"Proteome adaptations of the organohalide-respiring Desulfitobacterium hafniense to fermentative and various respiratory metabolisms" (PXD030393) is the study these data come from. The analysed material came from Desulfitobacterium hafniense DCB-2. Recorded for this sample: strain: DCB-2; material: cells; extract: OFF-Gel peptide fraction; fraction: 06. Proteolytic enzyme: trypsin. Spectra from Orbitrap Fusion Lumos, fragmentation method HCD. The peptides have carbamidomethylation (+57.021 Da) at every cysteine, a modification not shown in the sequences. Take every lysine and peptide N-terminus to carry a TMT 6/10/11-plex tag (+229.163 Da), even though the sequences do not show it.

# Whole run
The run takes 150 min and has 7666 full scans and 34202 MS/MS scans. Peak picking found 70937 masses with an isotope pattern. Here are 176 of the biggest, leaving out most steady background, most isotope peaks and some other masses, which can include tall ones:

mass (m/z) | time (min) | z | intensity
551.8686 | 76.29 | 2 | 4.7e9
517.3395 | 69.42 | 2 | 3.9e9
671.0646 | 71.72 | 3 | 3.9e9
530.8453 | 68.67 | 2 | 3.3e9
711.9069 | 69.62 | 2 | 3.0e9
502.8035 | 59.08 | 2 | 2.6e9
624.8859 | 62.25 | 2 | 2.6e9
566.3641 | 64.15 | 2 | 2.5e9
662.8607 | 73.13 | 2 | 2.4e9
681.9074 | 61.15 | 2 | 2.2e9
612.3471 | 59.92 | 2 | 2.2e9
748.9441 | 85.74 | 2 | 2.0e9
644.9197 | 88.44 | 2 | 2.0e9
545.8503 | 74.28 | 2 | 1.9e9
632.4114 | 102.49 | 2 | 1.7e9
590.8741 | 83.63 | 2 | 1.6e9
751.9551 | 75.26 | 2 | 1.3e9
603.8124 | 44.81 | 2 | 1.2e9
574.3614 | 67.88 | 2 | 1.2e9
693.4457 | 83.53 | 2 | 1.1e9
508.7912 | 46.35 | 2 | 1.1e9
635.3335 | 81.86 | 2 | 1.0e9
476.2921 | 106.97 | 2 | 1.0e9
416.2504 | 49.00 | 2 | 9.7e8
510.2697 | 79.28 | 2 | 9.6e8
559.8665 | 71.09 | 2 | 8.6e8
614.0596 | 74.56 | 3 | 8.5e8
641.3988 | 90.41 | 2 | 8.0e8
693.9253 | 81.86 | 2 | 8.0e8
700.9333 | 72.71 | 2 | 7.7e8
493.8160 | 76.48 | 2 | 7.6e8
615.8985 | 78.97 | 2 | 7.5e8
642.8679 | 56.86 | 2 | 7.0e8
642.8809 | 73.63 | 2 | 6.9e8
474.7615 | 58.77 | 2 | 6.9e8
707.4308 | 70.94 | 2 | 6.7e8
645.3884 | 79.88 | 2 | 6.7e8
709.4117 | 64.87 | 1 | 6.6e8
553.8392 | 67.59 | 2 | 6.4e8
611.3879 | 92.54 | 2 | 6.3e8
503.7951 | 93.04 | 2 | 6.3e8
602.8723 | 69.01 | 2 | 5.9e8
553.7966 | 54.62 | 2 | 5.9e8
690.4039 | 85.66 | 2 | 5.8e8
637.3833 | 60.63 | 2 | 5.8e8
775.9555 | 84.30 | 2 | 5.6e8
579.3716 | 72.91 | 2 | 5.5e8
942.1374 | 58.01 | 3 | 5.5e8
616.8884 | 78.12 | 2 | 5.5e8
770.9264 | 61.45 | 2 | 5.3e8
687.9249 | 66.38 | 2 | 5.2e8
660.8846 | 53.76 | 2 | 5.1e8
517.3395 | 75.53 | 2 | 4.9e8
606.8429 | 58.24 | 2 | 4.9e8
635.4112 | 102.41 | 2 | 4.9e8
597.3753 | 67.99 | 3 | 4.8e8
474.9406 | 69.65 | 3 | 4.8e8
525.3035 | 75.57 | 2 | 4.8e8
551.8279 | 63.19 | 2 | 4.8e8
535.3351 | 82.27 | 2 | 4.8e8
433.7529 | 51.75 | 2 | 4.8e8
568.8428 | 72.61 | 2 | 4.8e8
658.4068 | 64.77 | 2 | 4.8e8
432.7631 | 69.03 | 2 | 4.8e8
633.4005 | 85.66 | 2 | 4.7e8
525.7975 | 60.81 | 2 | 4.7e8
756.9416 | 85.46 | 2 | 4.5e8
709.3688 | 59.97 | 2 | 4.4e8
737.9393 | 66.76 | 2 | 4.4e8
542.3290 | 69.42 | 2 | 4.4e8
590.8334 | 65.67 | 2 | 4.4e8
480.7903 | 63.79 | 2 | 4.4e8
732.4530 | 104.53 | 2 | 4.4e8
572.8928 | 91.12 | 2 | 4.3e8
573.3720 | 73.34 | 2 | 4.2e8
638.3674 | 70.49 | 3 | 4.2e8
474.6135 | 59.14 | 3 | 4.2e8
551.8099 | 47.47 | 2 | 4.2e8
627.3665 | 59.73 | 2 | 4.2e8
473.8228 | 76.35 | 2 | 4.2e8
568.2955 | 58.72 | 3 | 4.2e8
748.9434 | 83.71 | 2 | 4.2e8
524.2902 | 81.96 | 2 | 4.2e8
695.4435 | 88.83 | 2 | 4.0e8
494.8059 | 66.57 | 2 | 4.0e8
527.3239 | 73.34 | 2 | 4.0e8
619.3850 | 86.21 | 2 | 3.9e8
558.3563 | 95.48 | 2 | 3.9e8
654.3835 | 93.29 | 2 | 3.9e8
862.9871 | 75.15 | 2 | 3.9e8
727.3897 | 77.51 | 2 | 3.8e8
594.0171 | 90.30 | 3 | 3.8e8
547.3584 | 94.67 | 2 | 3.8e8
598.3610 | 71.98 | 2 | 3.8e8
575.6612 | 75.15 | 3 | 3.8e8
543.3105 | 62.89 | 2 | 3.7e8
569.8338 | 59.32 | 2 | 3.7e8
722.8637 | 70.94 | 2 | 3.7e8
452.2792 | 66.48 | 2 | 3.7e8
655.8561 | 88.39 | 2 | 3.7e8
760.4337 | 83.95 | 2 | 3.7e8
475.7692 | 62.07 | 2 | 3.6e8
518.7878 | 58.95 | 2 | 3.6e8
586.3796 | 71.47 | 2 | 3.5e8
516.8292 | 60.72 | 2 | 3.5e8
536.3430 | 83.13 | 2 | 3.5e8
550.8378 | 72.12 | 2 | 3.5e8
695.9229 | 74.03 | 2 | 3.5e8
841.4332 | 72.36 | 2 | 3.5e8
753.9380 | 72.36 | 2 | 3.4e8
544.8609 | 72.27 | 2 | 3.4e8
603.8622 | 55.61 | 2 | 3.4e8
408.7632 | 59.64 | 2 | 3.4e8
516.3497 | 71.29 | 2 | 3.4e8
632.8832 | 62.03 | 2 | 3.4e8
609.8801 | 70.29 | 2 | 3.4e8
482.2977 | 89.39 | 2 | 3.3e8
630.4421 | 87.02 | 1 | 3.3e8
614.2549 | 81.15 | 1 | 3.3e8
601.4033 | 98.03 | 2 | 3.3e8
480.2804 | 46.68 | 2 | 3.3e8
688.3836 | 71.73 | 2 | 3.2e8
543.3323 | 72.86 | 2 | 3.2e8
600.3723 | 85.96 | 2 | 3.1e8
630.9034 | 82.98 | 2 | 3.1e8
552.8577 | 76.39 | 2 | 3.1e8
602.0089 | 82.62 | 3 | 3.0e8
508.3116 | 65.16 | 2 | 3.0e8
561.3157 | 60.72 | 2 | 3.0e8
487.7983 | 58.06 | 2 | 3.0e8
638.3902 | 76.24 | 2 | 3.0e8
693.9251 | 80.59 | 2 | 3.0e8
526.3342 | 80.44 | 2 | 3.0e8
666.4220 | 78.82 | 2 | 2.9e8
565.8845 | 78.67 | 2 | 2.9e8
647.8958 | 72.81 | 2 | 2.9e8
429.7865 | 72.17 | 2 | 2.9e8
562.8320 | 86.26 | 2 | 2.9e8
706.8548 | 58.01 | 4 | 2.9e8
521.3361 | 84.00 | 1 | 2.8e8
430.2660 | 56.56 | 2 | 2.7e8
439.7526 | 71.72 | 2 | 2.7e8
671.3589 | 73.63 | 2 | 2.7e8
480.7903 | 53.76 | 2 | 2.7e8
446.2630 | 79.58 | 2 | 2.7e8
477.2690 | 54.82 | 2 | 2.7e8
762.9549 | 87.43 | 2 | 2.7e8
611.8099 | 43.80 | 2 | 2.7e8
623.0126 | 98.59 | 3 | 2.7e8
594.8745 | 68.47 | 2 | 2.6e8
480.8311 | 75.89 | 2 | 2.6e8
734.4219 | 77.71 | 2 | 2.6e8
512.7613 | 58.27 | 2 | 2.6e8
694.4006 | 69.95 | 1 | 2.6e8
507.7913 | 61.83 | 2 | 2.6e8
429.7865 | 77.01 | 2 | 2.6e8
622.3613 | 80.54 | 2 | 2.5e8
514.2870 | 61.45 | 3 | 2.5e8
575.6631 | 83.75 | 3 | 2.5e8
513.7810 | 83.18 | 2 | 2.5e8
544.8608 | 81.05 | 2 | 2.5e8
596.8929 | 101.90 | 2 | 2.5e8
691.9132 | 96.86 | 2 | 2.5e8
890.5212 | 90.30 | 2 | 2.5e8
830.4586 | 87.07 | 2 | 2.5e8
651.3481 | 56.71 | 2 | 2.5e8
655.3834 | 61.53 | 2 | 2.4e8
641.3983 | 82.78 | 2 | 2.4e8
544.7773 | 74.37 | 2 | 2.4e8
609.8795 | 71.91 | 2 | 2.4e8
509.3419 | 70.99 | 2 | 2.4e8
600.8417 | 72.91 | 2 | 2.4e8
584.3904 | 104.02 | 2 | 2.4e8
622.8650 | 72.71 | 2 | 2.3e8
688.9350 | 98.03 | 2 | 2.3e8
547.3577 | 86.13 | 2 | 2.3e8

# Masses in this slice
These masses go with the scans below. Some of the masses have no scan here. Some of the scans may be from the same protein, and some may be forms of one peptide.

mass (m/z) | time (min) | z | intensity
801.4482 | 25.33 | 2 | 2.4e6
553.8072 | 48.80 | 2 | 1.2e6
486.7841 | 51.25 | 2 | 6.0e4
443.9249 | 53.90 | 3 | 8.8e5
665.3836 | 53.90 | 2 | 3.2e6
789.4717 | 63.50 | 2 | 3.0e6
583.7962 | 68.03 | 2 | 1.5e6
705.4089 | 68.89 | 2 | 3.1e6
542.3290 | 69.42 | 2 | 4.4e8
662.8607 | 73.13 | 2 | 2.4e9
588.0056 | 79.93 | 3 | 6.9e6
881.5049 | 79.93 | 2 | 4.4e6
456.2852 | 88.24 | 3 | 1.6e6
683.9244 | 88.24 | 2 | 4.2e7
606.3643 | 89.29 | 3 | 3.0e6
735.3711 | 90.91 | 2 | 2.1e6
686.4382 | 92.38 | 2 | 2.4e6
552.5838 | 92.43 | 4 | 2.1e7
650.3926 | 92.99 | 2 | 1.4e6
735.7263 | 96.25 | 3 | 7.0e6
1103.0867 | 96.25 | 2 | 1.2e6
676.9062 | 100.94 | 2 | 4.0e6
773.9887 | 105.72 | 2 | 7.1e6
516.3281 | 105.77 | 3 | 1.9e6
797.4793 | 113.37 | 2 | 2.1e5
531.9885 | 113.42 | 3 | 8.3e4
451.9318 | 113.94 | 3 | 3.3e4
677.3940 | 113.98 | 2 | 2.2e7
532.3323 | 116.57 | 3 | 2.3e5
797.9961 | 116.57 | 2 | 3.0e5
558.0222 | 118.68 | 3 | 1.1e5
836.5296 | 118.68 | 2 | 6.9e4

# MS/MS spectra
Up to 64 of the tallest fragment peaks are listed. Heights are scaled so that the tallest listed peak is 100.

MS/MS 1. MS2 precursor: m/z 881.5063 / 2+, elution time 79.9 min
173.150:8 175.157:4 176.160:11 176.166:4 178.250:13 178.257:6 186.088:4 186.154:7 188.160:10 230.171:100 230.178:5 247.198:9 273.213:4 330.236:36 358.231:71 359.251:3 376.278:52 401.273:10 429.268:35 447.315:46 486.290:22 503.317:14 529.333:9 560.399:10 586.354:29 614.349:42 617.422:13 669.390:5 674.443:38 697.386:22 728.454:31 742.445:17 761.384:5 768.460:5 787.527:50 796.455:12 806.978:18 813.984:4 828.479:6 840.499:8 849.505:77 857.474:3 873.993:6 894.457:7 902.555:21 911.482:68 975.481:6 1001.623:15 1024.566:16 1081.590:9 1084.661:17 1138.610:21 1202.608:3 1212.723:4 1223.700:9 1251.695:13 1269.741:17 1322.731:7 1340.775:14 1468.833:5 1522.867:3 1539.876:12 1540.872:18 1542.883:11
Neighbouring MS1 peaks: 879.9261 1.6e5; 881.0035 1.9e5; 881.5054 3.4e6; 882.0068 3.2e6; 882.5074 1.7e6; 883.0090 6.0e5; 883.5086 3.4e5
Peak identities: 376.278: y1 +K | 447.315: y2 +A | 560.399: y3 +I | 617.422: y4 +G | 674.443: y5 +G | 787.527: y6 +L | 902.555: y7 +D | 1001.623: y8 +V | 358.231: b1 +Q | 429.268: b2 +A | 486.290: b3 +G | 614.349: b4 +Q | 761.384: b5 +M(+15.99) | 975.481: b7 +VD | 1202.608: b10 +LGG | 359.251: y1-NH3 | 1084.661: y9-CH4SO | 1212.723: y10-CH4SO | 1269.741: y11-CH4SO | 1340.775: y12-CH4SO | 697.386: b5-CH4SO | 796.455: b6-CH4SO | 911.482: b7-CH4SO | 1024.566: b8-CH4SO | 1081.590: b9-CH4SO | 1138.610: b10-CH4SO | 1251.695: b11-CH4SO | 1322.731: b12-CH4SO | 330.236: a1 | 401.273: a2 | 586.354: a4 | 849.505: precursor-CH4SO 2+ | 186.088: int GQ | 230.171: tag ion
Assignment: QAGQM(+15.99)VDLGGIAK (confident, 99%)

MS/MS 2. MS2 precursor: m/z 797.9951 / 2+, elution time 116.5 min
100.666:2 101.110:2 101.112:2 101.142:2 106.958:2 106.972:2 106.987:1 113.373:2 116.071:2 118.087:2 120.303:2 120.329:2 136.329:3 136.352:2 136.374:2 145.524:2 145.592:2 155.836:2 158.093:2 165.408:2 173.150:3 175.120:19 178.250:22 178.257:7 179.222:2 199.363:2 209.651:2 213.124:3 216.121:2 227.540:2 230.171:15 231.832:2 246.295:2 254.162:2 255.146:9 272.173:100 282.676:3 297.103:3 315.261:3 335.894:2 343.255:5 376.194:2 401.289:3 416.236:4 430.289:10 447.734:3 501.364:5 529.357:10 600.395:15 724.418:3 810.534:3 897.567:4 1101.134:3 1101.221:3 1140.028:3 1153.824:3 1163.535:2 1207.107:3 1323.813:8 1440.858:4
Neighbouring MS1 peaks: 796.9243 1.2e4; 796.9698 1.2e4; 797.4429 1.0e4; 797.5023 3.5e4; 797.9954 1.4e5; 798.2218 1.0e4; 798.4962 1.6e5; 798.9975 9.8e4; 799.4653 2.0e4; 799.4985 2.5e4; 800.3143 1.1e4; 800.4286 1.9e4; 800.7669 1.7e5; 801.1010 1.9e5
Peak identities: 175.120: y1 +R | 272.173: y2 +P | 343.255: b1 +L | 430.289: b2 +S | 529.357: b3 +V | 600.395: b4 +A | 810.534: b6 +PL | 897.567: b7 +S | 1323.813: b11 | 158.093: y1-NH3 | 254.162: y2-H2O | 255.146: y2-NH3 | 315.261: a1 | 501.364: a3 | 230.171: tag ion
Assignment: LSVAPLSVLVDPR (confident, 99%)

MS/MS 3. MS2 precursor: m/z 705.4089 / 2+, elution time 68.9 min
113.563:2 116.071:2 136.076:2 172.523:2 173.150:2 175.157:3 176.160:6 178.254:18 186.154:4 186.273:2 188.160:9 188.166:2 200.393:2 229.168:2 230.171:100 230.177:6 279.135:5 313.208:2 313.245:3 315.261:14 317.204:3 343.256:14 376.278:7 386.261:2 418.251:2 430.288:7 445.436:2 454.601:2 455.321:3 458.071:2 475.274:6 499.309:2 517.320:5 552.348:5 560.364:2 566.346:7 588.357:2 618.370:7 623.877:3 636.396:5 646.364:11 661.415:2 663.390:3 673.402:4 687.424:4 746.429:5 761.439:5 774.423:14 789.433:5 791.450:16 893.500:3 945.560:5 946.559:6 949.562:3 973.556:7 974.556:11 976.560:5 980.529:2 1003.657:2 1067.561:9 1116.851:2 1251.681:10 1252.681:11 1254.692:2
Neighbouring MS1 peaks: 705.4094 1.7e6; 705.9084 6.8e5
Peak identities: 279.135: y2 +PY | 636.396: y3 +K | 893.500: y5 +EQ | 980.529: y6 +S | 1067.561: y7 +S | 343.256: b1 +I | 430.288: b2 +S | 517.320: b3 +S | 646.364: b4 +E | 774.423: b5 +Q | 566.346: b6 2+ +K | 499.309: b3-H2O | 315.261: a1 | 618.370: a4 | 746.429: a5 | 136.076: imm. Y | 230.171: tag ion
Assignment: ISSEQKPY (confident, 99%)

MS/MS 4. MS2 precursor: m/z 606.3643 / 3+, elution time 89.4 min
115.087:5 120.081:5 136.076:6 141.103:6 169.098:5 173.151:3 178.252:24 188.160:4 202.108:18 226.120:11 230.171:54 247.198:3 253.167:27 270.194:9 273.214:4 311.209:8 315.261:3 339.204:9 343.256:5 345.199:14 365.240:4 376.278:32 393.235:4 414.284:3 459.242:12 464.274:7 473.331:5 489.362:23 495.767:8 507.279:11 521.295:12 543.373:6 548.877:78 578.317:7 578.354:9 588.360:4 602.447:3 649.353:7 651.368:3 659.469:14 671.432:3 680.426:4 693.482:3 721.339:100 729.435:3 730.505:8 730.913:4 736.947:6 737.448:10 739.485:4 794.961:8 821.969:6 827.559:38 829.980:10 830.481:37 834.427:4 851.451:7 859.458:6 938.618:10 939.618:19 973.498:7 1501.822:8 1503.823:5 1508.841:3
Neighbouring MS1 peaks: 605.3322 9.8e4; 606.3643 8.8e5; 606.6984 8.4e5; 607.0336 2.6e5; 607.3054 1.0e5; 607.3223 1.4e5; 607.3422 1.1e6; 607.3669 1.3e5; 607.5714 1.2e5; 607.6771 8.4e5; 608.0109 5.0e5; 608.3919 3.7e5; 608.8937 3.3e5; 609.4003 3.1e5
Peak identities: 376.278: y1 +K | 489.362: y2 +I | 602.447: y3 +I | 659.469: y4 +G | 730.505: y5 +A | 827.559: y6 +P | 414.284: y6 2+ | 548.877: y8 2+ +LR | 736.947: y11 2+ +NFD | 345.199: b1 +N(+0.98) | 459.242: b2 +N | 721.339: b4 +FD | 834.427: b5 +L | 495.767: b6 2+ +R | 973.498: b6-NH3 | 578.317: a3 | 141.103: int PA-CO | 169.098: int PA | 226.120: int PAG | 270.194: int LR | 339.204: int PAGI | 120.081: imm. F | 230.171: tag ion
Assignment: N(+0.98)NFDLRPAGIIK (confident, 99%)

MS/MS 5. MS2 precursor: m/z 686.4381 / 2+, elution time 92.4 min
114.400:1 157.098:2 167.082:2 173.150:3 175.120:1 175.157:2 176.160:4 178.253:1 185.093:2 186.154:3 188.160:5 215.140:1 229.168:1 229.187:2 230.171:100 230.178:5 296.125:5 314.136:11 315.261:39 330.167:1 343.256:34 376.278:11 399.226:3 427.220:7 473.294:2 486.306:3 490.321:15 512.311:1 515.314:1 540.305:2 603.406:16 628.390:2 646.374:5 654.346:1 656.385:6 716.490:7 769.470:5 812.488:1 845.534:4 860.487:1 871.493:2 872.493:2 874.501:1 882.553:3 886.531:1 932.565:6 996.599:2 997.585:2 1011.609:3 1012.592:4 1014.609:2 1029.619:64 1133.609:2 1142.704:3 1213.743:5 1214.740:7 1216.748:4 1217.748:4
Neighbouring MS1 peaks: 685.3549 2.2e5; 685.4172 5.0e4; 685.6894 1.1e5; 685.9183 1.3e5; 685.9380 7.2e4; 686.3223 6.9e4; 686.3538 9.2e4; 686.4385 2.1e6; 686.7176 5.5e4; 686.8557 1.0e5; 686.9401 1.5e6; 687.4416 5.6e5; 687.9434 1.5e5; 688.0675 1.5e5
Peak identities: 376.278: y1 +K | 490.321: y2 +N | 603.406: y3 +L | 716.490: y4 +I | 845.534: y5 +E | 932.565: y6 +S | 1029.619: y7 +P | 515.314: y7 2+ | 343.256: b1 +I | 656.385: b4 +PSE | 769.470: b5 +I | 882.553: b6 +L | 996.599: b7 +N | 473.294: y2-NH3 | 1011.609: y7-H2O | 1012.592: y7-NH3 | 315.261: a1 | 628.390: a4 | 157.098: int PS-CO | 167.082: int PS-H2O | 185.093: int PS | 296.125: int PSE-H2O | 314.136: int PSE | 330.167: int SEI | 427.220: int PSEI | 540.305: int PSEIL | 654.346: int PSEILN | 230.171: tag ion
Assignment: IPSEILNK (confident, 99%)

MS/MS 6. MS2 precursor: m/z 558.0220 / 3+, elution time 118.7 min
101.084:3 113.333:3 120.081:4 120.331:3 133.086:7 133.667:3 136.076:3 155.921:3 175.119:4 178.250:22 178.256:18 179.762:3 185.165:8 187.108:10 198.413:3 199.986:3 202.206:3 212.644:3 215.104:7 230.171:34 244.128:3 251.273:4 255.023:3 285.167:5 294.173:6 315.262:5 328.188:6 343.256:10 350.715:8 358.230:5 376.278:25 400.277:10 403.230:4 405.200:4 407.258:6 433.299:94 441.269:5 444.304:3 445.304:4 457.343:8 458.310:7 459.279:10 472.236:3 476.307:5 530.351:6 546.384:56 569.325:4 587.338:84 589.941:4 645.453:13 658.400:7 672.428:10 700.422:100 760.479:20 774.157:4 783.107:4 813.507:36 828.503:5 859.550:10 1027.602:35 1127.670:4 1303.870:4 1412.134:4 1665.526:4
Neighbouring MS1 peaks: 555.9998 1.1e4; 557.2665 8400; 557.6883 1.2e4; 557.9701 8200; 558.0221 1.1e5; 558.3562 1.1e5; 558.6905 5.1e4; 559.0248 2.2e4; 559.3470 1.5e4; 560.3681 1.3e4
Peak identities: 376.278: y1 +K | 433.299: y2 +G | 546.384: y3 +L | 645.453: y4 +V | 760.479: y5 +D | 859.550: y6 +V | 358.230: b2 +GA | 459.279: b3 +T | 587.338: b4 +Q | 700.422: b5 +L | 813.507: b6 +L | 1027.602: b8 +VD | 441.269: b3-H2O | 569.325: b4-H2O | 672.428: a5 | 187.108: int VD-CO | 215.104: int VD | 328.188: int LVD | 230.171: tag ion
Assignment: GATQLLVDVLGK (confident, 99%)

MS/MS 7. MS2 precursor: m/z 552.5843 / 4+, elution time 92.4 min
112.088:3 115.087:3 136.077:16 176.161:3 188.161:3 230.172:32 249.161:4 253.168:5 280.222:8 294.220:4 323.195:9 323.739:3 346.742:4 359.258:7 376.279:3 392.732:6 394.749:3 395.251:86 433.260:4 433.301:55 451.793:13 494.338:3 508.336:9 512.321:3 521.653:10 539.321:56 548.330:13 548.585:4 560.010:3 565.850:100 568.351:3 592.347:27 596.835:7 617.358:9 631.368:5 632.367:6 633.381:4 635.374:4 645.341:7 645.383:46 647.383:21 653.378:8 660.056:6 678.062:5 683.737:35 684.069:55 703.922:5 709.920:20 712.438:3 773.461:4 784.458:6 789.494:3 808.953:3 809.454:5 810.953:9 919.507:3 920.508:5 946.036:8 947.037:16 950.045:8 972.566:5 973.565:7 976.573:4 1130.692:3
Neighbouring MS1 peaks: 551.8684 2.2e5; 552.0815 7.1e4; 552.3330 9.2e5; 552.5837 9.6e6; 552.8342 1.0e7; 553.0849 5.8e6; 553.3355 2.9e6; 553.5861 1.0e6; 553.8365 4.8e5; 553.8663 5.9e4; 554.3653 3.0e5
Peak identities: 376.279: y1 +K | 433.301: y2 +G | 548.330: y3 +D | 645.383: y4 +P | 323.195: y4 2+ | 539.321: y7 2+ +YLR | 596.835: y8 2+ +D | 653.378: y9 2+ +L | 709.920: y10 2+ +I | 810.953: y12 2+ +SD | 294.220: b1 2+ +K | 789.494: b3 +SD | 395.251: b3 2+ | 451.793: b4 2+ +I | 508.336: b5 2+ +L | 1130.692: b6 +D | 565.850: b6 2+ | 647.383: b7 2+ +Y | 703.922: b8 2+ +L | 521.653: b9 3+ +R | 592.347: b11 3+ +PD | 784.458: y5-NH3 | 392.732: y5-NH3 2+ | 773.461: b9-NH3 2+ | 433.260: int YLR | 112.088: imm. R-NH3 | 136.077: imm. Y | 230.172: tag ion
Assignment: KSDILDYLRPDGK (confident, 99%)

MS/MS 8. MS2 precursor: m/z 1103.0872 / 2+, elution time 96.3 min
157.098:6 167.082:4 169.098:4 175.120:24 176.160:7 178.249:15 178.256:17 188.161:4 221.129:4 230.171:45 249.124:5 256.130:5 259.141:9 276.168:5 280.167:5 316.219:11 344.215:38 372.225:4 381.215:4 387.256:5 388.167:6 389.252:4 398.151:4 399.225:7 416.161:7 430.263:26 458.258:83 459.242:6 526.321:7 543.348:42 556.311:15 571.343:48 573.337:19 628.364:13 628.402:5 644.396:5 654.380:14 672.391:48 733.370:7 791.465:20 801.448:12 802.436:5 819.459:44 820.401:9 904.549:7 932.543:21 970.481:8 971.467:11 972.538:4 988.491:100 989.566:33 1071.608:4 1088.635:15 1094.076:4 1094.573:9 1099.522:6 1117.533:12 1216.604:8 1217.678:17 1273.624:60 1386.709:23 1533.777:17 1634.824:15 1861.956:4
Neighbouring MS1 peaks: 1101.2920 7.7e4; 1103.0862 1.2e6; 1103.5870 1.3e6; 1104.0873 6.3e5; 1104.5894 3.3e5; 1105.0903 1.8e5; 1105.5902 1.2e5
Peak identities: 175.120: y1 +R | 276.168: y2 +T | 389.252: y3 +L | 573.337: y5 +PS | 733.370: y6 +C | 820.401: y7 +S | 988.491: y9 +PA | 1117.533: y10 +E | 1216.604: y11 +V | 1273.624: y12 +G | 1386.709: y13 +I | 1533.777: y14 +F | 1634.824: y15 +T | 1861.956: y17 +NI | 344.215: b1 +N | 458.258: b2 +N | 571.343: b3 +I | 672.391: b4 +T | 819.459: b5 +F | 932.543: b6 +I | 989.566: b7 +G | 1088.635: b8 +V | 1217.678: b9 +E | 259.141: y2-NH3 | 372.225: y3-NH3 | 556.311: y5-NH3 | 970.481: y9-H2O | 971.467: y9-NH3 | 1099.522: y10-H2O | 654.380: b4-H2O | 801.448: b5-H2O | 802.436: b5-NH3 | 972.538: b7-NH3 | 1071.608: b8-NH3 | 316.219: a1 | 430.263: a2 | 543.348: a3 | 644.396: a4 | 791.465: a5 | 904.549: a6 | 1094.076: precursor-H2O 2+ | 1094.573: precursor-NH3 2+ | 157.098: int GV | 169.098: int PA | 221.129: int TF-CO | 249.124: int TF | 256.130: int PAS | 399.225: int IGVE | 416.161: int PASC | 230.171: tag ion
Assignment: NNITFIGVEPASCPSLTR (confident, 99%)

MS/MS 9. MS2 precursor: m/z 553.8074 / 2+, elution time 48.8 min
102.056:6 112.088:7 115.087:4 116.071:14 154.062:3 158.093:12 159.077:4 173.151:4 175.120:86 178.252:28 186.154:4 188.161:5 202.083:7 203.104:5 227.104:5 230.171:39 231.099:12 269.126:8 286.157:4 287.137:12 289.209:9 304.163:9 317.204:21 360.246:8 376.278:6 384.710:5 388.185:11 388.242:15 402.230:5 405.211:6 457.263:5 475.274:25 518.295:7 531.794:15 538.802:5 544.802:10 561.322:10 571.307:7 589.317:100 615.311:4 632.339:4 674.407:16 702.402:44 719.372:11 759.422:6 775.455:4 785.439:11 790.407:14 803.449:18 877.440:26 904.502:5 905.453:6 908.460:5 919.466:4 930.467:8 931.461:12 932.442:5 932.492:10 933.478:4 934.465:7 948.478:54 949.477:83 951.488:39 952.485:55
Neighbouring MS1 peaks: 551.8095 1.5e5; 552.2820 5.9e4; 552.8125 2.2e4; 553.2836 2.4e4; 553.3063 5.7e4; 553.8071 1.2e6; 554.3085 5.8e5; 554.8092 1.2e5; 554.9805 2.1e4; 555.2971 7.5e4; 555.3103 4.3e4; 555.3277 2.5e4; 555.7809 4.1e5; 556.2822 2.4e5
Peak identities: 175.120: y1 +R | 304.163: y2 +E | 405.211: y3 +T | 518.295: y4 +L | 632.339: y5 +N | 719.372: y6 +S | 790.407: y7 +A | 317.204: b1 +S | 388.242: b2 +A | 475.274: b3 +S | 589.317: b4 +N | 702.402: b5 +L | 803.449: b6 +T | 932.492: b7 +E | 158.093: y1-NH3 | 287.137: y2-NH3 | 388.185: y3-NH3 | 615.311: y5-NH3 | 457.263: b3-H2O | 571.307: b4-H2O | 785.439: b6-H2O | 289.209: a1 | 360.246: a2 | 561.322: a4 | 674.407: a5 | 775.455: a6 | 904.502: a7 | 544.802: precursor-H2O 2+ | 159.077: int AS | 202.083: int SN | 203.104: int TE-CO | 231.099: int TE | 102.056: imm. E | 112.088: imm. R-NH3 | 230.171: tag ion
Assignment: SASNLTER (confident, 99%)

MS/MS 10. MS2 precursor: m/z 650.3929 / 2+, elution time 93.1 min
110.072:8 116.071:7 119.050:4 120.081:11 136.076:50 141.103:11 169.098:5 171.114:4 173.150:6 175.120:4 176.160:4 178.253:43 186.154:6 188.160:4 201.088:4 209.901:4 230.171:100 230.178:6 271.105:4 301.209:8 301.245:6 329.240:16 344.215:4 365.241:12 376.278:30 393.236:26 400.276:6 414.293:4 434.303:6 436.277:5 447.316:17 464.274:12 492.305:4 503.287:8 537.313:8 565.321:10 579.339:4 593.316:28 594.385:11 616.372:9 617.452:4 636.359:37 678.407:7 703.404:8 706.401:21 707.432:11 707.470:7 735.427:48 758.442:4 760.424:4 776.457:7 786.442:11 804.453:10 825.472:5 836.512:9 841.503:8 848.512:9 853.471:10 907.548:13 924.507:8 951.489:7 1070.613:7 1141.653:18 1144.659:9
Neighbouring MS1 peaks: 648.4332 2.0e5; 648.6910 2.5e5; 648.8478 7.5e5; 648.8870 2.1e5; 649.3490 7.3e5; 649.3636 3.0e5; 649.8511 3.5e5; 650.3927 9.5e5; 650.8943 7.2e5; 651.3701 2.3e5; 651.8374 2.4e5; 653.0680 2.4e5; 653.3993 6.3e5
Peak identities: 376.278: y1 +K | 447.316: y2 +A | 594.385: y3 +F | 707.470: y4 +L | 836.512: y5 +E | 907.548: y6 +A | 393.236: b1 +Y | 464.274: b2 +A | 593.316: b3 +E | 706.401: b4 +L | 853.471: b5 +F | 924.507: b6 +A | 365.241: a1 | 436.277: a2 | 565.321: a3 | 678.407: a4 | 825.472: a5 | 120.081: imm. F | 136.076: imm. Y | 230.171: tag ion
Assignment: YAELFAK (confident, 99%)

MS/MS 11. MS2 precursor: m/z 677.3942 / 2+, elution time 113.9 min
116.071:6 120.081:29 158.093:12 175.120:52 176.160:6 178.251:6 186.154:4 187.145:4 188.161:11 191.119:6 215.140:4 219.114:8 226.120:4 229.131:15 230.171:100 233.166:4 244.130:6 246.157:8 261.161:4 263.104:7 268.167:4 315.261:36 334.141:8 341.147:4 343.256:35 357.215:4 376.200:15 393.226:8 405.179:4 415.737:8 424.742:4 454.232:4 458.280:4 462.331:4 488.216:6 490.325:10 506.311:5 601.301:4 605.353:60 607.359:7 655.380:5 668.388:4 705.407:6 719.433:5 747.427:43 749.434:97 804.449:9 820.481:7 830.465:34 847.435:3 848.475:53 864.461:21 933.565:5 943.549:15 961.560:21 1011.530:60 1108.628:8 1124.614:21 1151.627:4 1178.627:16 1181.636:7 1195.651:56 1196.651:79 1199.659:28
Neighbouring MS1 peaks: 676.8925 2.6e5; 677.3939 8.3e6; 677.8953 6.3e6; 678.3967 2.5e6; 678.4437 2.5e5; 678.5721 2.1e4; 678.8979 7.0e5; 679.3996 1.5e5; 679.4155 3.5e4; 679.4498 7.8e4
Peak identities: 175.120: y1 +R | 246.157: y2 +A | 393.226: y3 +F | 506.311: y4 +L | 607.359: y5 +T | 749.434: y7 +AA | 864.461: y8 +D | 1011.530: y9 +F | 343.256: b1 +I | 490.325: b2 +F | 605.353: b3 +D | 747.427: b5 +AA | 848.475: b6 +T | 961.560: b7 +L | 1108.628: b8 +F | 158.093: y1-NH3 | 229.131: y2-NH3 | 376.200: y3-NH3 | 847.435: y8-NH3 | 830.465: b6-H2O | 943.549: b7-H2O | 315.261: a1 | 462.331: a2 | 719.433: a5 | 820.481: a6 | 933.565: a7 | 668.388: precursor-H2O 2+ | 187.145: int TL-CO | 191.119: int FA-CO | 215.140: int TL | 219.114: int FA | 226.120: int AAT-H2O | 233.166: int LF-CO | 244.130: int AAT | 261.161: int LF | 263.104: int FD | 334.141: int FDA | 357.215: int AATL | 405.179: int FDAA | 120.081: imm. F | 230.171: tag ion
Assignment: IFDAATLFAR (confident, 99%)

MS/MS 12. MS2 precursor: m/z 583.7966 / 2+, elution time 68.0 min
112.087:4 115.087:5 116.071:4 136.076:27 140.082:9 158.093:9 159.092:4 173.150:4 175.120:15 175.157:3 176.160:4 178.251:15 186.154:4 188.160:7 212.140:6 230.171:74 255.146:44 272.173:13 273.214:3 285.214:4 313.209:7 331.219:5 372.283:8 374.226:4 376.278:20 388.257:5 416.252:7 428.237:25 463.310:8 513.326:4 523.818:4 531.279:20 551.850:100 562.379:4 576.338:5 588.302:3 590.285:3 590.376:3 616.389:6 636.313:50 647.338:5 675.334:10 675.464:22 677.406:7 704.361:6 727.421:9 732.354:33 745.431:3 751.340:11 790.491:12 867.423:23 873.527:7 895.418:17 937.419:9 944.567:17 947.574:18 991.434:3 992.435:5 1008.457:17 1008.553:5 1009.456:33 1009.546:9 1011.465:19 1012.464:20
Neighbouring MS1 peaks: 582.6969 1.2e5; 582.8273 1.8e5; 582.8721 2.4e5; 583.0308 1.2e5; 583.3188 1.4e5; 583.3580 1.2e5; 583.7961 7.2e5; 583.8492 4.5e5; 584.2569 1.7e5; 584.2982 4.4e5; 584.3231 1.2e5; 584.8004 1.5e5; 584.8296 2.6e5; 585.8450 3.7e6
Peak identities: 175.120: y1 +R | 272.173: y2 +P | 636.313: y6 | 751.340: y7 +D | 416.252: b1 +W | 531.279: b2 +D | 588.302: b3 +G | 675.334: b4 +S | 732.354: b5 +G | 895.418: b6 +Y | 158.093: y1-NH3 | 255.146: y2-NH3 | 388.257: a1 | 647.338: a4 | 704.361: a5 | 867.423: a6 | 112.087: imm. R-NH3 | 136.076: imm. Y | 159.092: imm. W | 230.171: tag ion
Assignment: WDGSGYPR (confident, 99%)

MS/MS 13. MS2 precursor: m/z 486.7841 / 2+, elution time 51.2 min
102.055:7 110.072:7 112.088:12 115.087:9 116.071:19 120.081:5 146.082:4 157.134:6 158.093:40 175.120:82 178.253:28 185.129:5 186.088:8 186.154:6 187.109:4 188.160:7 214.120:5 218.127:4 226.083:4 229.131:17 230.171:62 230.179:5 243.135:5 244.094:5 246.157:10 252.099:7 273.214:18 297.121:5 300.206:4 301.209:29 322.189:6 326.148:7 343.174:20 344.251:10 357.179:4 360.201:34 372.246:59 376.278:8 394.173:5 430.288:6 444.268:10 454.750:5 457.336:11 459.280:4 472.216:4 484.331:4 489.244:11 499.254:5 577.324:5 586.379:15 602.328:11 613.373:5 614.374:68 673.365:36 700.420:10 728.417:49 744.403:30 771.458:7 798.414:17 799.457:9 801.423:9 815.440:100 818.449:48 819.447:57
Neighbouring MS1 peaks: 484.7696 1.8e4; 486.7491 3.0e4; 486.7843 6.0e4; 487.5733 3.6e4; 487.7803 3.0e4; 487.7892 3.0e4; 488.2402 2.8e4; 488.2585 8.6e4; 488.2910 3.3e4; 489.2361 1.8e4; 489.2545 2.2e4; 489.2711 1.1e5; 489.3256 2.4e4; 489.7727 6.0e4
Peak identities: -
Assignment: none found
Some peaks fit a peptide that may have been co-isolated: AALENAR (2+), giving 175.120: y1 | 246.157: y2 | 360.201: y3 | 372.246: b2 | 489.244: y4 | 602.328: y5 | 614.374: b4 | 673.365: y6 | 728.417: b5 | 799.457: b6

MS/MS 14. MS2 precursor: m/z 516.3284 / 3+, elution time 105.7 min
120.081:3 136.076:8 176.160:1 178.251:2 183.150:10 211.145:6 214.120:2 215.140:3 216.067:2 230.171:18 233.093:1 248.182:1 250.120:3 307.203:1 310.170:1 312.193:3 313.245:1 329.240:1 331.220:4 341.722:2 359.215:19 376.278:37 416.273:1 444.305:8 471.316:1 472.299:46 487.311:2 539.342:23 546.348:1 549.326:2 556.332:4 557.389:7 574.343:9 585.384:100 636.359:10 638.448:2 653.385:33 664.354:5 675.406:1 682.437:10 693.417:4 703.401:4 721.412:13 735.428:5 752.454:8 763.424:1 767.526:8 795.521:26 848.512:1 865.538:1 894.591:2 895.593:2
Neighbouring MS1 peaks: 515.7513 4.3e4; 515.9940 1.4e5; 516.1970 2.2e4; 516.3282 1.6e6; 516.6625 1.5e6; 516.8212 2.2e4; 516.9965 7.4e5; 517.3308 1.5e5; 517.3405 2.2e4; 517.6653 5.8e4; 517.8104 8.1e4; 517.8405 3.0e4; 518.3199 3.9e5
Peak identities: 376.278: y1 +K | 539.342: y2 +Y | 653.385: y3 +N | 752.454: y4 +V | 865.538: y5 +L | 359.215: b1 +E | 472.299: b2 +L | 585.384: b3 +L | 682.437: b4 +P | 795.521: b5 +L | 894.591: b6 +V | 636.359: y3-NH3 | 735.428: y4-NH3 | 848.512: y5-NH3 | 331.220: a1 | 444.305: a2 | 557.389: a3 | 767.526: a5 | 183.150: int LP-CO | 211.145: int LP | 214.120: int VN | 136.076: imm. Y | 230.171: tag ion | 895.593: b6 isotope
Assignment: ELLPLVNYK (confident, 99%)

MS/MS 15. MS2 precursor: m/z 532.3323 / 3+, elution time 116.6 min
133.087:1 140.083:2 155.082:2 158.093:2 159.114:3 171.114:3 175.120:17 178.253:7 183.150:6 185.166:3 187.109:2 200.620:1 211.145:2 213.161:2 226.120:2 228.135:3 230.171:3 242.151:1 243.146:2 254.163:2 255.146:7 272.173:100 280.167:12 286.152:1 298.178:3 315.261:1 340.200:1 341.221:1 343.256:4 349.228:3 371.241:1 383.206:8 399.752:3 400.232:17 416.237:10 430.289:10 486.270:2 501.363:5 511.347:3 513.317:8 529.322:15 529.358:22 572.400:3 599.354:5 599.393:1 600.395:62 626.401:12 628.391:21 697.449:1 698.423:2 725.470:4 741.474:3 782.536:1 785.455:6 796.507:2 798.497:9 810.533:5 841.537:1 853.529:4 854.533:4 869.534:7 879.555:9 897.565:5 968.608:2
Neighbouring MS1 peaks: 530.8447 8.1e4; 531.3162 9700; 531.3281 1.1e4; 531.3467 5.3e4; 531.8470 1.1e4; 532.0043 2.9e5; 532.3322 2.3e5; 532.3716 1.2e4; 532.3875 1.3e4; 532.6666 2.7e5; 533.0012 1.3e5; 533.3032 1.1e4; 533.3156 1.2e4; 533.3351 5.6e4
Same neutral mass as scan 2, at another charge and at about the same time. Shared peaks include that scan's b1, b2, b3, b4, b6, b7, y1 and y2.
Peak identities: 175.120: y1 +R | 272.173: y2 +P | 486.270: y4 +VD | 599.354: y5 +L | 698.423: y6 +V | 785.455: y7 +S | 343.256: b1 +L | 430.289: b2 +S | 529.358: b3 +V | 600.395: b4 +A | 697.449: b5 +P | 810.533: b6 +L | 897.565: b7 +S | 158.093: y1-NH3 | 254.163: y2-H2O | 255.146: y2-NH3 | 511.347: b3-H2O | 879.555: b7-H2O | 315.261: a1 | 501.363: a3 | 572.400: a4 | 782.536: a6 | 159.114: int SV-CO | 171.114: int VA | 183.150: int PL-CO | 185.166: int VL-CO | 187.109: int SV | 211.145: int PL | 213.161: int VL | 280.167: int PLS-H2O | 298.178: int PLS | 230.171: tag ion
Assignment: LSVAPLSVLVDPR (confident, 99%)

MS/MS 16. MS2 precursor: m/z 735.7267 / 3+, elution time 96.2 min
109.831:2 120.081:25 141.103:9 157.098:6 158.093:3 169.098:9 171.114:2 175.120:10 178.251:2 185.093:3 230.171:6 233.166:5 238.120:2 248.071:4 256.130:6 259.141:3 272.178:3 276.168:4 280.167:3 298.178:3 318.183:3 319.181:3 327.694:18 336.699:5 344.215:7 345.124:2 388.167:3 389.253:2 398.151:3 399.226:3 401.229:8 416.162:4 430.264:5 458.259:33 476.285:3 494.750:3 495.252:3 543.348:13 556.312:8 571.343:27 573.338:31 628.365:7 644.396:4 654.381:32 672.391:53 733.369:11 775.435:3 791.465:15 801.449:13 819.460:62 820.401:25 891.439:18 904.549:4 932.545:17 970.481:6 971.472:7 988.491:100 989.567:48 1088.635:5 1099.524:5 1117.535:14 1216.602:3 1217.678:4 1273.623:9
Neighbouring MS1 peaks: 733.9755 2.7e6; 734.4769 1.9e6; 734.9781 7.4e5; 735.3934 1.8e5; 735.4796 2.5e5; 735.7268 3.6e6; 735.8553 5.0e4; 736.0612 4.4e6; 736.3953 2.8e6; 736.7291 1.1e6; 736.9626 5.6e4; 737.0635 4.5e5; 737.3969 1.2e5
Same neutral mass as scan 8, at another charge and at about the same time. The peaks in common include that scan's y3, y5, y6, y7, y9, y10, y11 and y12.
Peak identities: 175.120: y1 +R | 276.168: y2 +T | 389.253: y3 +L | 476.285: y4 +S | 573.338: y5 +P | 733.369: y6 +C | 820.401: y7 +S | 891.439: y8 +A | 988.491: y9 +P | 494.750: y9 2+ | 1117.535: y10 +E | 1216.602: y11 +V | 1273.623: y12 +G | 344.215: b1 +N | 458.259: b2 +N | 571.343: b3 +I | 672.391: b4 +T | 819.460: b5 +F | 932.545: b6 +I | 989.567: b7 +G | 1088.635: b8 +V | 1217.678: b9 +E | 158.093: y1-NH3 | 259.141: y2-NH3 | 556.312: y5-NH3 | 970.481: y9-H2O | 971.472: y9-NH3 | 1099.524: y10-H2O | 654.381: b4-H2O | 801.449: b5-H2O | 430.264: a2 | 543.348: a3 | 644.396: a4 | 791.465: a5 | 904.549: a6 | 141.103: int PA-CO | 157.098: int GV | 169.098: int PA | 171.114: int IG | 185.093: int PS | 238.120: int PAS-H2O | 248.071: int SC | 256.130: int PAS | 280.167: int PSL-H2O | 298.178: int PSL | 318.183: int FIG | 345.124: int SCP | 399.226: int IGVE | 416.162: int PASC | 120.081: imm. F | 230.171: tag ion | 495.252: y9 2+ isotope
Assignment: NNITFIGVEPASCPSLTR (confident, 99%)

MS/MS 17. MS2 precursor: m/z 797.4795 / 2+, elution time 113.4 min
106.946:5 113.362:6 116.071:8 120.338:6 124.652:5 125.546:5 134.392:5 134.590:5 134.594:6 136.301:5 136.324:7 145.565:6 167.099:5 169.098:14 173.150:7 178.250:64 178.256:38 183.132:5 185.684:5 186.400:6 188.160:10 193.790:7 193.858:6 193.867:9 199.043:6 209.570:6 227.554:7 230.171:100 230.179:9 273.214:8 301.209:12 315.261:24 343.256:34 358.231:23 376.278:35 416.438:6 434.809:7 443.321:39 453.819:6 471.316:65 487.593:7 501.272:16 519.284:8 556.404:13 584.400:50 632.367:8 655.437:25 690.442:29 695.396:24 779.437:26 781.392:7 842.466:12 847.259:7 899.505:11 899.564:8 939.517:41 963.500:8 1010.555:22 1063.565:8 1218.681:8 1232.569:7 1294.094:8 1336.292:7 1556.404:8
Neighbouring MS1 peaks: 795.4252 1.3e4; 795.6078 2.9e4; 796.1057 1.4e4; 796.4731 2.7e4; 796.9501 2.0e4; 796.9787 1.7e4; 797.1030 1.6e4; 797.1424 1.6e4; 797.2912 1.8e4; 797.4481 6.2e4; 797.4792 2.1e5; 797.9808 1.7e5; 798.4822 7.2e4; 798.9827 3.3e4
Peak identities: 376.278: y1 +K | 695.396: y4 +FGD | 842.466: y5 +F | 939.517: y6 +P | 1010.555: y7 +A | 301.209: b1 +A | 358.231: b2 +G | 471.316: b3 +L | 584.400: b4 +I | 655.437: b5 +A | 899.564: b7 +PF | 1218.681: b10 +FGD | 273.214: a1 | 443.321: a3 | 556.404: a4 | 230.171: tag ion
Assignment: AGLIAPFFGDK (confident, 99%)

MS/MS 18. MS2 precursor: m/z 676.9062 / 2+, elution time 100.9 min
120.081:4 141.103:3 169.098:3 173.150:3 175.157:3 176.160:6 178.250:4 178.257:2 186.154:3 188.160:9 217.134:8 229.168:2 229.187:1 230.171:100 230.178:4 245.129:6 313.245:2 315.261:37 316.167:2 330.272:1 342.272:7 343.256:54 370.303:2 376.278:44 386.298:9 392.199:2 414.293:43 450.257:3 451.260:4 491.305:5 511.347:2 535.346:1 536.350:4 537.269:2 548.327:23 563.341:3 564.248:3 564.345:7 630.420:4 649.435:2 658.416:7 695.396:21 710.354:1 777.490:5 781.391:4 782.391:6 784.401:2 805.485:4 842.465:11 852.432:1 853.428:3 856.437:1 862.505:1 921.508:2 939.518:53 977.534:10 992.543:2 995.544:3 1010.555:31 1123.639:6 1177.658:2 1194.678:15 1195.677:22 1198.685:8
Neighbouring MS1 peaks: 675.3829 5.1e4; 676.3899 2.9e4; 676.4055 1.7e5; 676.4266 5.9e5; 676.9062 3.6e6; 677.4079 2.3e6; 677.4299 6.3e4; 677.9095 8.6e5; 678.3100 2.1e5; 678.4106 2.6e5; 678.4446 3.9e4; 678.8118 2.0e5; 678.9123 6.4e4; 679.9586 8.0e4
Compared with scan 17, the neutral mass is about 241.15 Da lighter. The peaks in common include that scan's y1, y4, y5, y6 and y7. Moved by the same mass: scan 17's b4 to 343.256 (b1 here), b5 to 414.293 (b2 here), b7 to 658.416 (b4 here), b10 to 977.534 (b7 here).
Peak identities: 376.278: y1 +K | 491.305: y2 +D | 548.327: y3 +G | 695.396: y4 +F | 842.465: y5 +F | 939.518: y6 +P | 1010.555: y7 +A | 343.256: b1 +I | 414.293: b2 +A | 511.347: b3 +P | 658.416: b4 +F | 805.485: b5 +F | 862.505: b6 +G | 977.534: b7 +D | 921.508: y6-H2O | 992.543: y7-H2O | 315.261: a1 | 386.298: a2 | 630.420: a4 | 777.490: a5 | 141.103: int AP-CO | 169.098: int AP | 217.134: int PF-CO | 245.129: int PF | 316.167: int APF | 392.199: int PFF | 564.248: int PFFGD | 120.081: imm. F | 230.171: tag ion
Assignment: IAPFFGDK (confident, 99%)

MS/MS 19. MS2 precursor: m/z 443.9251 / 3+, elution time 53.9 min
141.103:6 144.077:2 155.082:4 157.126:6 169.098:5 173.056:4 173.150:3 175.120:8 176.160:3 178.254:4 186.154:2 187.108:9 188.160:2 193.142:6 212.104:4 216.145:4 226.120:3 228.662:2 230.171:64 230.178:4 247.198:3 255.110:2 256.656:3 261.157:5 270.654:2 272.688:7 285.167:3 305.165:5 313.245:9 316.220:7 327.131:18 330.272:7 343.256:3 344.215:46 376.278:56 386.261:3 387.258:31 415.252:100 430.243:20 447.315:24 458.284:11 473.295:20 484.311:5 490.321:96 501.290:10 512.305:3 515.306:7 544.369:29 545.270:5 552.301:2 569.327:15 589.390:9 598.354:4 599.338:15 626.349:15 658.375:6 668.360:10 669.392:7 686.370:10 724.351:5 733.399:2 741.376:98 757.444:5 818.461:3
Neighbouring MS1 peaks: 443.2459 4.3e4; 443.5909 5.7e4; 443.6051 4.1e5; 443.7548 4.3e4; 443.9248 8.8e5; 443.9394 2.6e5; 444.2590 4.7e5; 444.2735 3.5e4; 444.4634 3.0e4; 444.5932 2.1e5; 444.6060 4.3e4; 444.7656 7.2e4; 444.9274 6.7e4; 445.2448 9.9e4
Peak identities: 376.278: y1 +K | 490.321: y2 +N | 589.390: y3 +V | 818.461: y6 +GGD | 344.215: b1 +N | 415.252: b2 +A | 512.305: b3 +P | 569.327: b4 +G | 626.349: b5 +G | 741.376: b6 +D | 473.295: y2-NH3 | 552.301: b4-NH3 | 724.351: b6-NH3 | 316.220: a1 | 387.258: a2 | 484.311: a3 | 598.354: a5 | 141.103: int AP-CO | 155.082: int PG | 169.098: int AP | 173.056: int GD | 212.104: int PGG | 226.120: int APG | 327.131: int PGGD | 230.171: tag ion
Assignment: NAPGGDVNK (confident, 99%)

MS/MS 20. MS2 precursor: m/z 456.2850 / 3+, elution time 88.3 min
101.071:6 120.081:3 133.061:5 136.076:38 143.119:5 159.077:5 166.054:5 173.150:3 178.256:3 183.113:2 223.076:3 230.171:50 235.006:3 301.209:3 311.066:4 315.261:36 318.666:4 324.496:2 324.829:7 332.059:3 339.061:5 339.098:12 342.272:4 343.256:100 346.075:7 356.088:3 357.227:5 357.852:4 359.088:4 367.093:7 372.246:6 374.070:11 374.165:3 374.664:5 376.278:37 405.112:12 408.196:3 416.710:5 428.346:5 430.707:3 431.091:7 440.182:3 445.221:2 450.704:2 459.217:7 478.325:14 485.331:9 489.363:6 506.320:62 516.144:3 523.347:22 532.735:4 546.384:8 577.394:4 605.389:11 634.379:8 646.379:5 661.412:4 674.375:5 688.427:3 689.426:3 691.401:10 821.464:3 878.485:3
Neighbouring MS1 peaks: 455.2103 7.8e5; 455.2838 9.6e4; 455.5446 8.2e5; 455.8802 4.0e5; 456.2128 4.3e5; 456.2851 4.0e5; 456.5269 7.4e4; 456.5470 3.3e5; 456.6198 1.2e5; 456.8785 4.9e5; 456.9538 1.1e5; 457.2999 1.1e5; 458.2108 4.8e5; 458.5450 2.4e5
Peak identities: 376.278: y1 +K | 489.363: y2 +L | 546.384: y3 +G | 661.412: y4 +D | 343.256: b1 +I | 506.320: b2 +Y | 605.389: b3 +V | 821.464: b5 +TD | 878.485: b6 +G | 688.427: b4-H2O | 315.261: a1 | 478.325: a2 | 577.394: a3 | 136.076: imm. Y | 230.171: tag ion
Assignment: IYVTDGLK (confident, 99%)

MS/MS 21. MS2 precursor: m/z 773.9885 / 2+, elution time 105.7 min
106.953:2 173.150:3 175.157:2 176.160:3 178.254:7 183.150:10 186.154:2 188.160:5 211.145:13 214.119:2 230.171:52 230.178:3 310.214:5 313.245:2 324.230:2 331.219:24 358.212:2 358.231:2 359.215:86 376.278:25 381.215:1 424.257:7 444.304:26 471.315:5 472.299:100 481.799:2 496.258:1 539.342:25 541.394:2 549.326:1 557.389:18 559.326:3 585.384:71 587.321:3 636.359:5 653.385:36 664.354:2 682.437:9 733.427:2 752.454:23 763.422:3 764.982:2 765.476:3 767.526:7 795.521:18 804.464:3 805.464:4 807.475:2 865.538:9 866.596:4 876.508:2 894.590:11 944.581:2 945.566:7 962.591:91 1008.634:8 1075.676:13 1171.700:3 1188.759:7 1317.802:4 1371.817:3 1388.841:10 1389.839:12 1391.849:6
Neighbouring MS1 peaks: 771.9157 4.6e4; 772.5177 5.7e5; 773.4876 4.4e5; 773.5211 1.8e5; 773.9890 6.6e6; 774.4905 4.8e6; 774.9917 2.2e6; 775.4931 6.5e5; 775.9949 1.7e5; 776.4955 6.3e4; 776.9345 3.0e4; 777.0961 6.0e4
The same neutral mass as scan 14, at another charge and at about the same time. The peaks in common include that scan's b4, b5, b6, y1, y2, y3, y4 and y5.
Peak identities: 376.278: y1 +K | 539.342: y2 +Y | 653.385: y3 +N | 752.454: y4 +V | 865.538: y5 +L | 962.591: y6 +P | 481.799: y6 2+ | 1075.676: y7 +L | 1188.759: y8 +L | 359.215: b1 +E | 472.299: b2 +L | 585.384: b3 +L | 682.437: b4 +P | 795.521: b5 +L | 894.590: b6 +V | 1008.634: b7 +N | 1171.700: b8 +Y | 636.359: y3-NH3 | 945.566: y6-NH3 | 331.219: a1 | 444.304: a2 | 557.389: a3 | 767.526: a5 | 866.596: a6 | 764.982: precursor-H2O 2+ | 765.476: precursor-NH3 2+ | 183.150: int LP-CO | 211.145: int LP | 214.119: int VN | 310.214: int PLV | 324.230: int LLP | 424.257: int PLVN | 587.321: int PLVNY | 230.171: tag ion
Assignment: ELLPLVNYK (confident, 99%)

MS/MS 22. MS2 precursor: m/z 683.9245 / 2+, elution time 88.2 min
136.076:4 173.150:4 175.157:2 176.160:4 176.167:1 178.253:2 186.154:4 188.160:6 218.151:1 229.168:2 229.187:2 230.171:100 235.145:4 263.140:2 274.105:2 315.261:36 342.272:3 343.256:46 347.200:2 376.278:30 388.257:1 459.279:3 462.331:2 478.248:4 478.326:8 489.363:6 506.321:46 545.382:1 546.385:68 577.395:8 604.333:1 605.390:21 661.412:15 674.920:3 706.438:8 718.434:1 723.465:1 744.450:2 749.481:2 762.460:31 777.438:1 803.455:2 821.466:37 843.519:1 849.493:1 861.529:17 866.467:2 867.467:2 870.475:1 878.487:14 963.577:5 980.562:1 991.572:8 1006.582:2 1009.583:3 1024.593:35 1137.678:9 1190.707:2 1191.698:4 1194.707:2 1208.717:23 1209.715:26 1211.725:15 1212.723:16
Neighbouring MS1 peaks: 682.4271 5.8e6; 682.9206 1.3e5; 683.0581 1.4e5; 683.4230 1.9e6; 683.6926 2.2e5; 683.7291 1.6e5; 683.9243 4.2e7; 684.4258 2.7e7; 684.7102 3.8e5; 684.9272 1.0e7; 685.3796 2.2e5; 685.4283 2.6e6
Same neutral mass as scan 20, at another charge and at about the same time. Shared peaks include scan 20's b2, b3, b5, b6, y1, y2, y3 and y4.
Peak identities: 376.278: y1 +K | 489.363: y2 +L | 546.385: y3 +G | 661.412: y4 +D | 762.460: y5 +T | 861.529: y6 +V | 1024.593: y7 +Y | 343.256: b1 +I | 506.321: b2 +Y | 605.390: b3 +V | 706.438: b4 +T | 821.466: b5 +D | 878.487: b6 +G | 991.572: b7 +L | 744.450: y5-H2O | 843.519: y6-H2O | 1006.582: y7-H2O | 803.455: b5-H2O | 315.261: a1 | 478.326: a2 | 577.395: a3 | 963.577: a7 | 674.920: precursor-H2O 2+ | 235.145: int YV-CO | 263.140: int YV | 274.105: int TDG | 136.076: imm. Y | 230.171: tag ion
Assignment: IYVTDGLK (confident, 99%)

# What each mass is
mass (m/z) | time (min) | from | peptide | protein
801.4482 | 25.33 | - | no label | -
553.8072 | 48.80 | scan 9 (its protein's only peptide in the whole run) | SASNLTER | Stage 0 sporulation protein A homolog (B8G172) (rests on one peptide)
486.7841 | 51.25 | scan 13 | no label | -
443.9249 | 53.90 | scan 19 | NAPGGDVNK | FAD:protein FMN transferase (B8FP26)
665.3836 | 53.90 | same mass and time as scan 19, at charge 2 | NAPGGDVNK | FAD:protein FMN transferase (B8FP26)
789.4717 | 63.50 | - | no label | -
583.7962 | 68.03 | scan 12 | WDGSGYPR | Metal dependent phosphohydrolase (B8G2K4)
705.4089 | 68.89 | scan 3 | ISSEQKPY | tryptophan synthase (B8FX38)
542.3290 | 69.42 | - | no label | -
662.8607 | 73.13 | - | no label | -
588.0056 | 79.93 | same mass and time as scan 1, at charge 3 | QAGQM(+15.99)VDLGGIAK | FAD:protein FMN transferase (B8FP26)
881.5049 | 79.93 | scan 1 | QAGQM(+15.99)VDLGGIAK | FAD:protein FMN transferase (B8FP26)
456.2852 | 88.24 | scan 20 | IYVTDGLK | FAD:protein FMN transferase (B8FP26)
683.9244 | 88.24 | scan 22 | IYVTDGLK | FAD:protein FMN transferase (B8FP26)
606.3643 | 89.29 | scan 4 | N(+0.98)NFDLRPAGIIK | metK
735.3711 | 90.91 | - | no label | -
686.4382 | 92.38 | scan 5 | IPSEILNK | Metal dependent phosphohydrolase (B8G2K4)
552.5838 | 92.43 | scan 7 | KSDILDYLRPDGK | metK
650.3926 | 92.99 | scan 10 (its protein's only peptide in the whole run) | YAELFAK | Transcriptional regulator, TetR family (B8FU70) (rests on one peptide)
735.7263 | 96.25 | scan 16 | NNITFIGVEPASCPSLTR | tryptophan synthase (B8FX38)
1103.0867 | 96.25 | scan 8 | NNITFIGVEPASCPSLTR | tryptophan synthase (B8FX38)
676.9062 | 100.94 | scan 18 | IAPFFGDK | tryptophan synthase (B8FX38)
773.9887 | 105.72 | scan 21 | ELLPLVNYK | FAD:protein FMN transferase (B8FP26)
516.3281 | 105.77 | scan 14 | ELLPLVNYK | FAD:protein FMN transferase (B8FP26)
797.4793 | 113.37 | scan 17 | AGLIAPFFGDK | tryptophan synthase (B8FX38)
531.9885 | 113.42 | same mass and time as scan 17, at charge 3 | AGLIAPFFGDK | tryptophan synthase (B8FX38)
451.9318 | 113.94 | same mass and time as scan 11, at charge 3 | IFDAATLFAR | tryptophan synthase (B8FX38)
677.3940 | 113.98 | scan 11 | IFDAATLFAR | tryptophan synthase (B8FX38)
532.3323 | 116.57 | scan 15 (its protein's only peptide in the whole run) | LSVAPLSVLVDPR | Cobalamin synthesis protein P47K (B8FR41) (rests on one peptide)
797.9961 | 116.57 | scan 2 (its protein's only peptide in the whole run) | LSVAPLSVLVDPR | Cobalamin synthesis protein P47K (B8FR41) (rests on one peptide)
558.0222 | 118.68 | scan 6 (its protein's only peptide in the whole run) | GATQLLVDVLGK | Tautomerase (B8FPG1) (rests on one peptide)
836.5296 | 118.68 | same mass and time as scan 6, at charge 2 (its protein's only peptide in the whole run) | GATQLLVDVLGK | Tautomerase (B8FPG1) (rests on one peptide)

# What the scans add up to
- Scans 1, 14, 19, 20, 21 and 22: 4 peptides of FAD:protein FMN transferase (Dhaf_1499, B8FP26). These scans cover residues 105-113, 175-183, 196-208 and 356-363 of its 380 residues.
- Scans 3, 8, 11, 16, 17 and 18: 5 peptides of tryptophan synthase (Dhaf_0861, B8FX38). These scans cover residues 165-172, 273-283, 288-305 and 369-378 of its 455 residues.
- Scans 4 and 7: 2 peptides of S-adenosylmethionine synthase (metK, B8FSB9). These scans cover residues 165-177 and 343-354 of its 396 residues.
- Scans 5 and 12: 2 peptides of Metal dependent phosphohydrolase (Dhaf_3336, B8G2K4). These scans cover residues 171-178 and 222-229 of its 356 residues.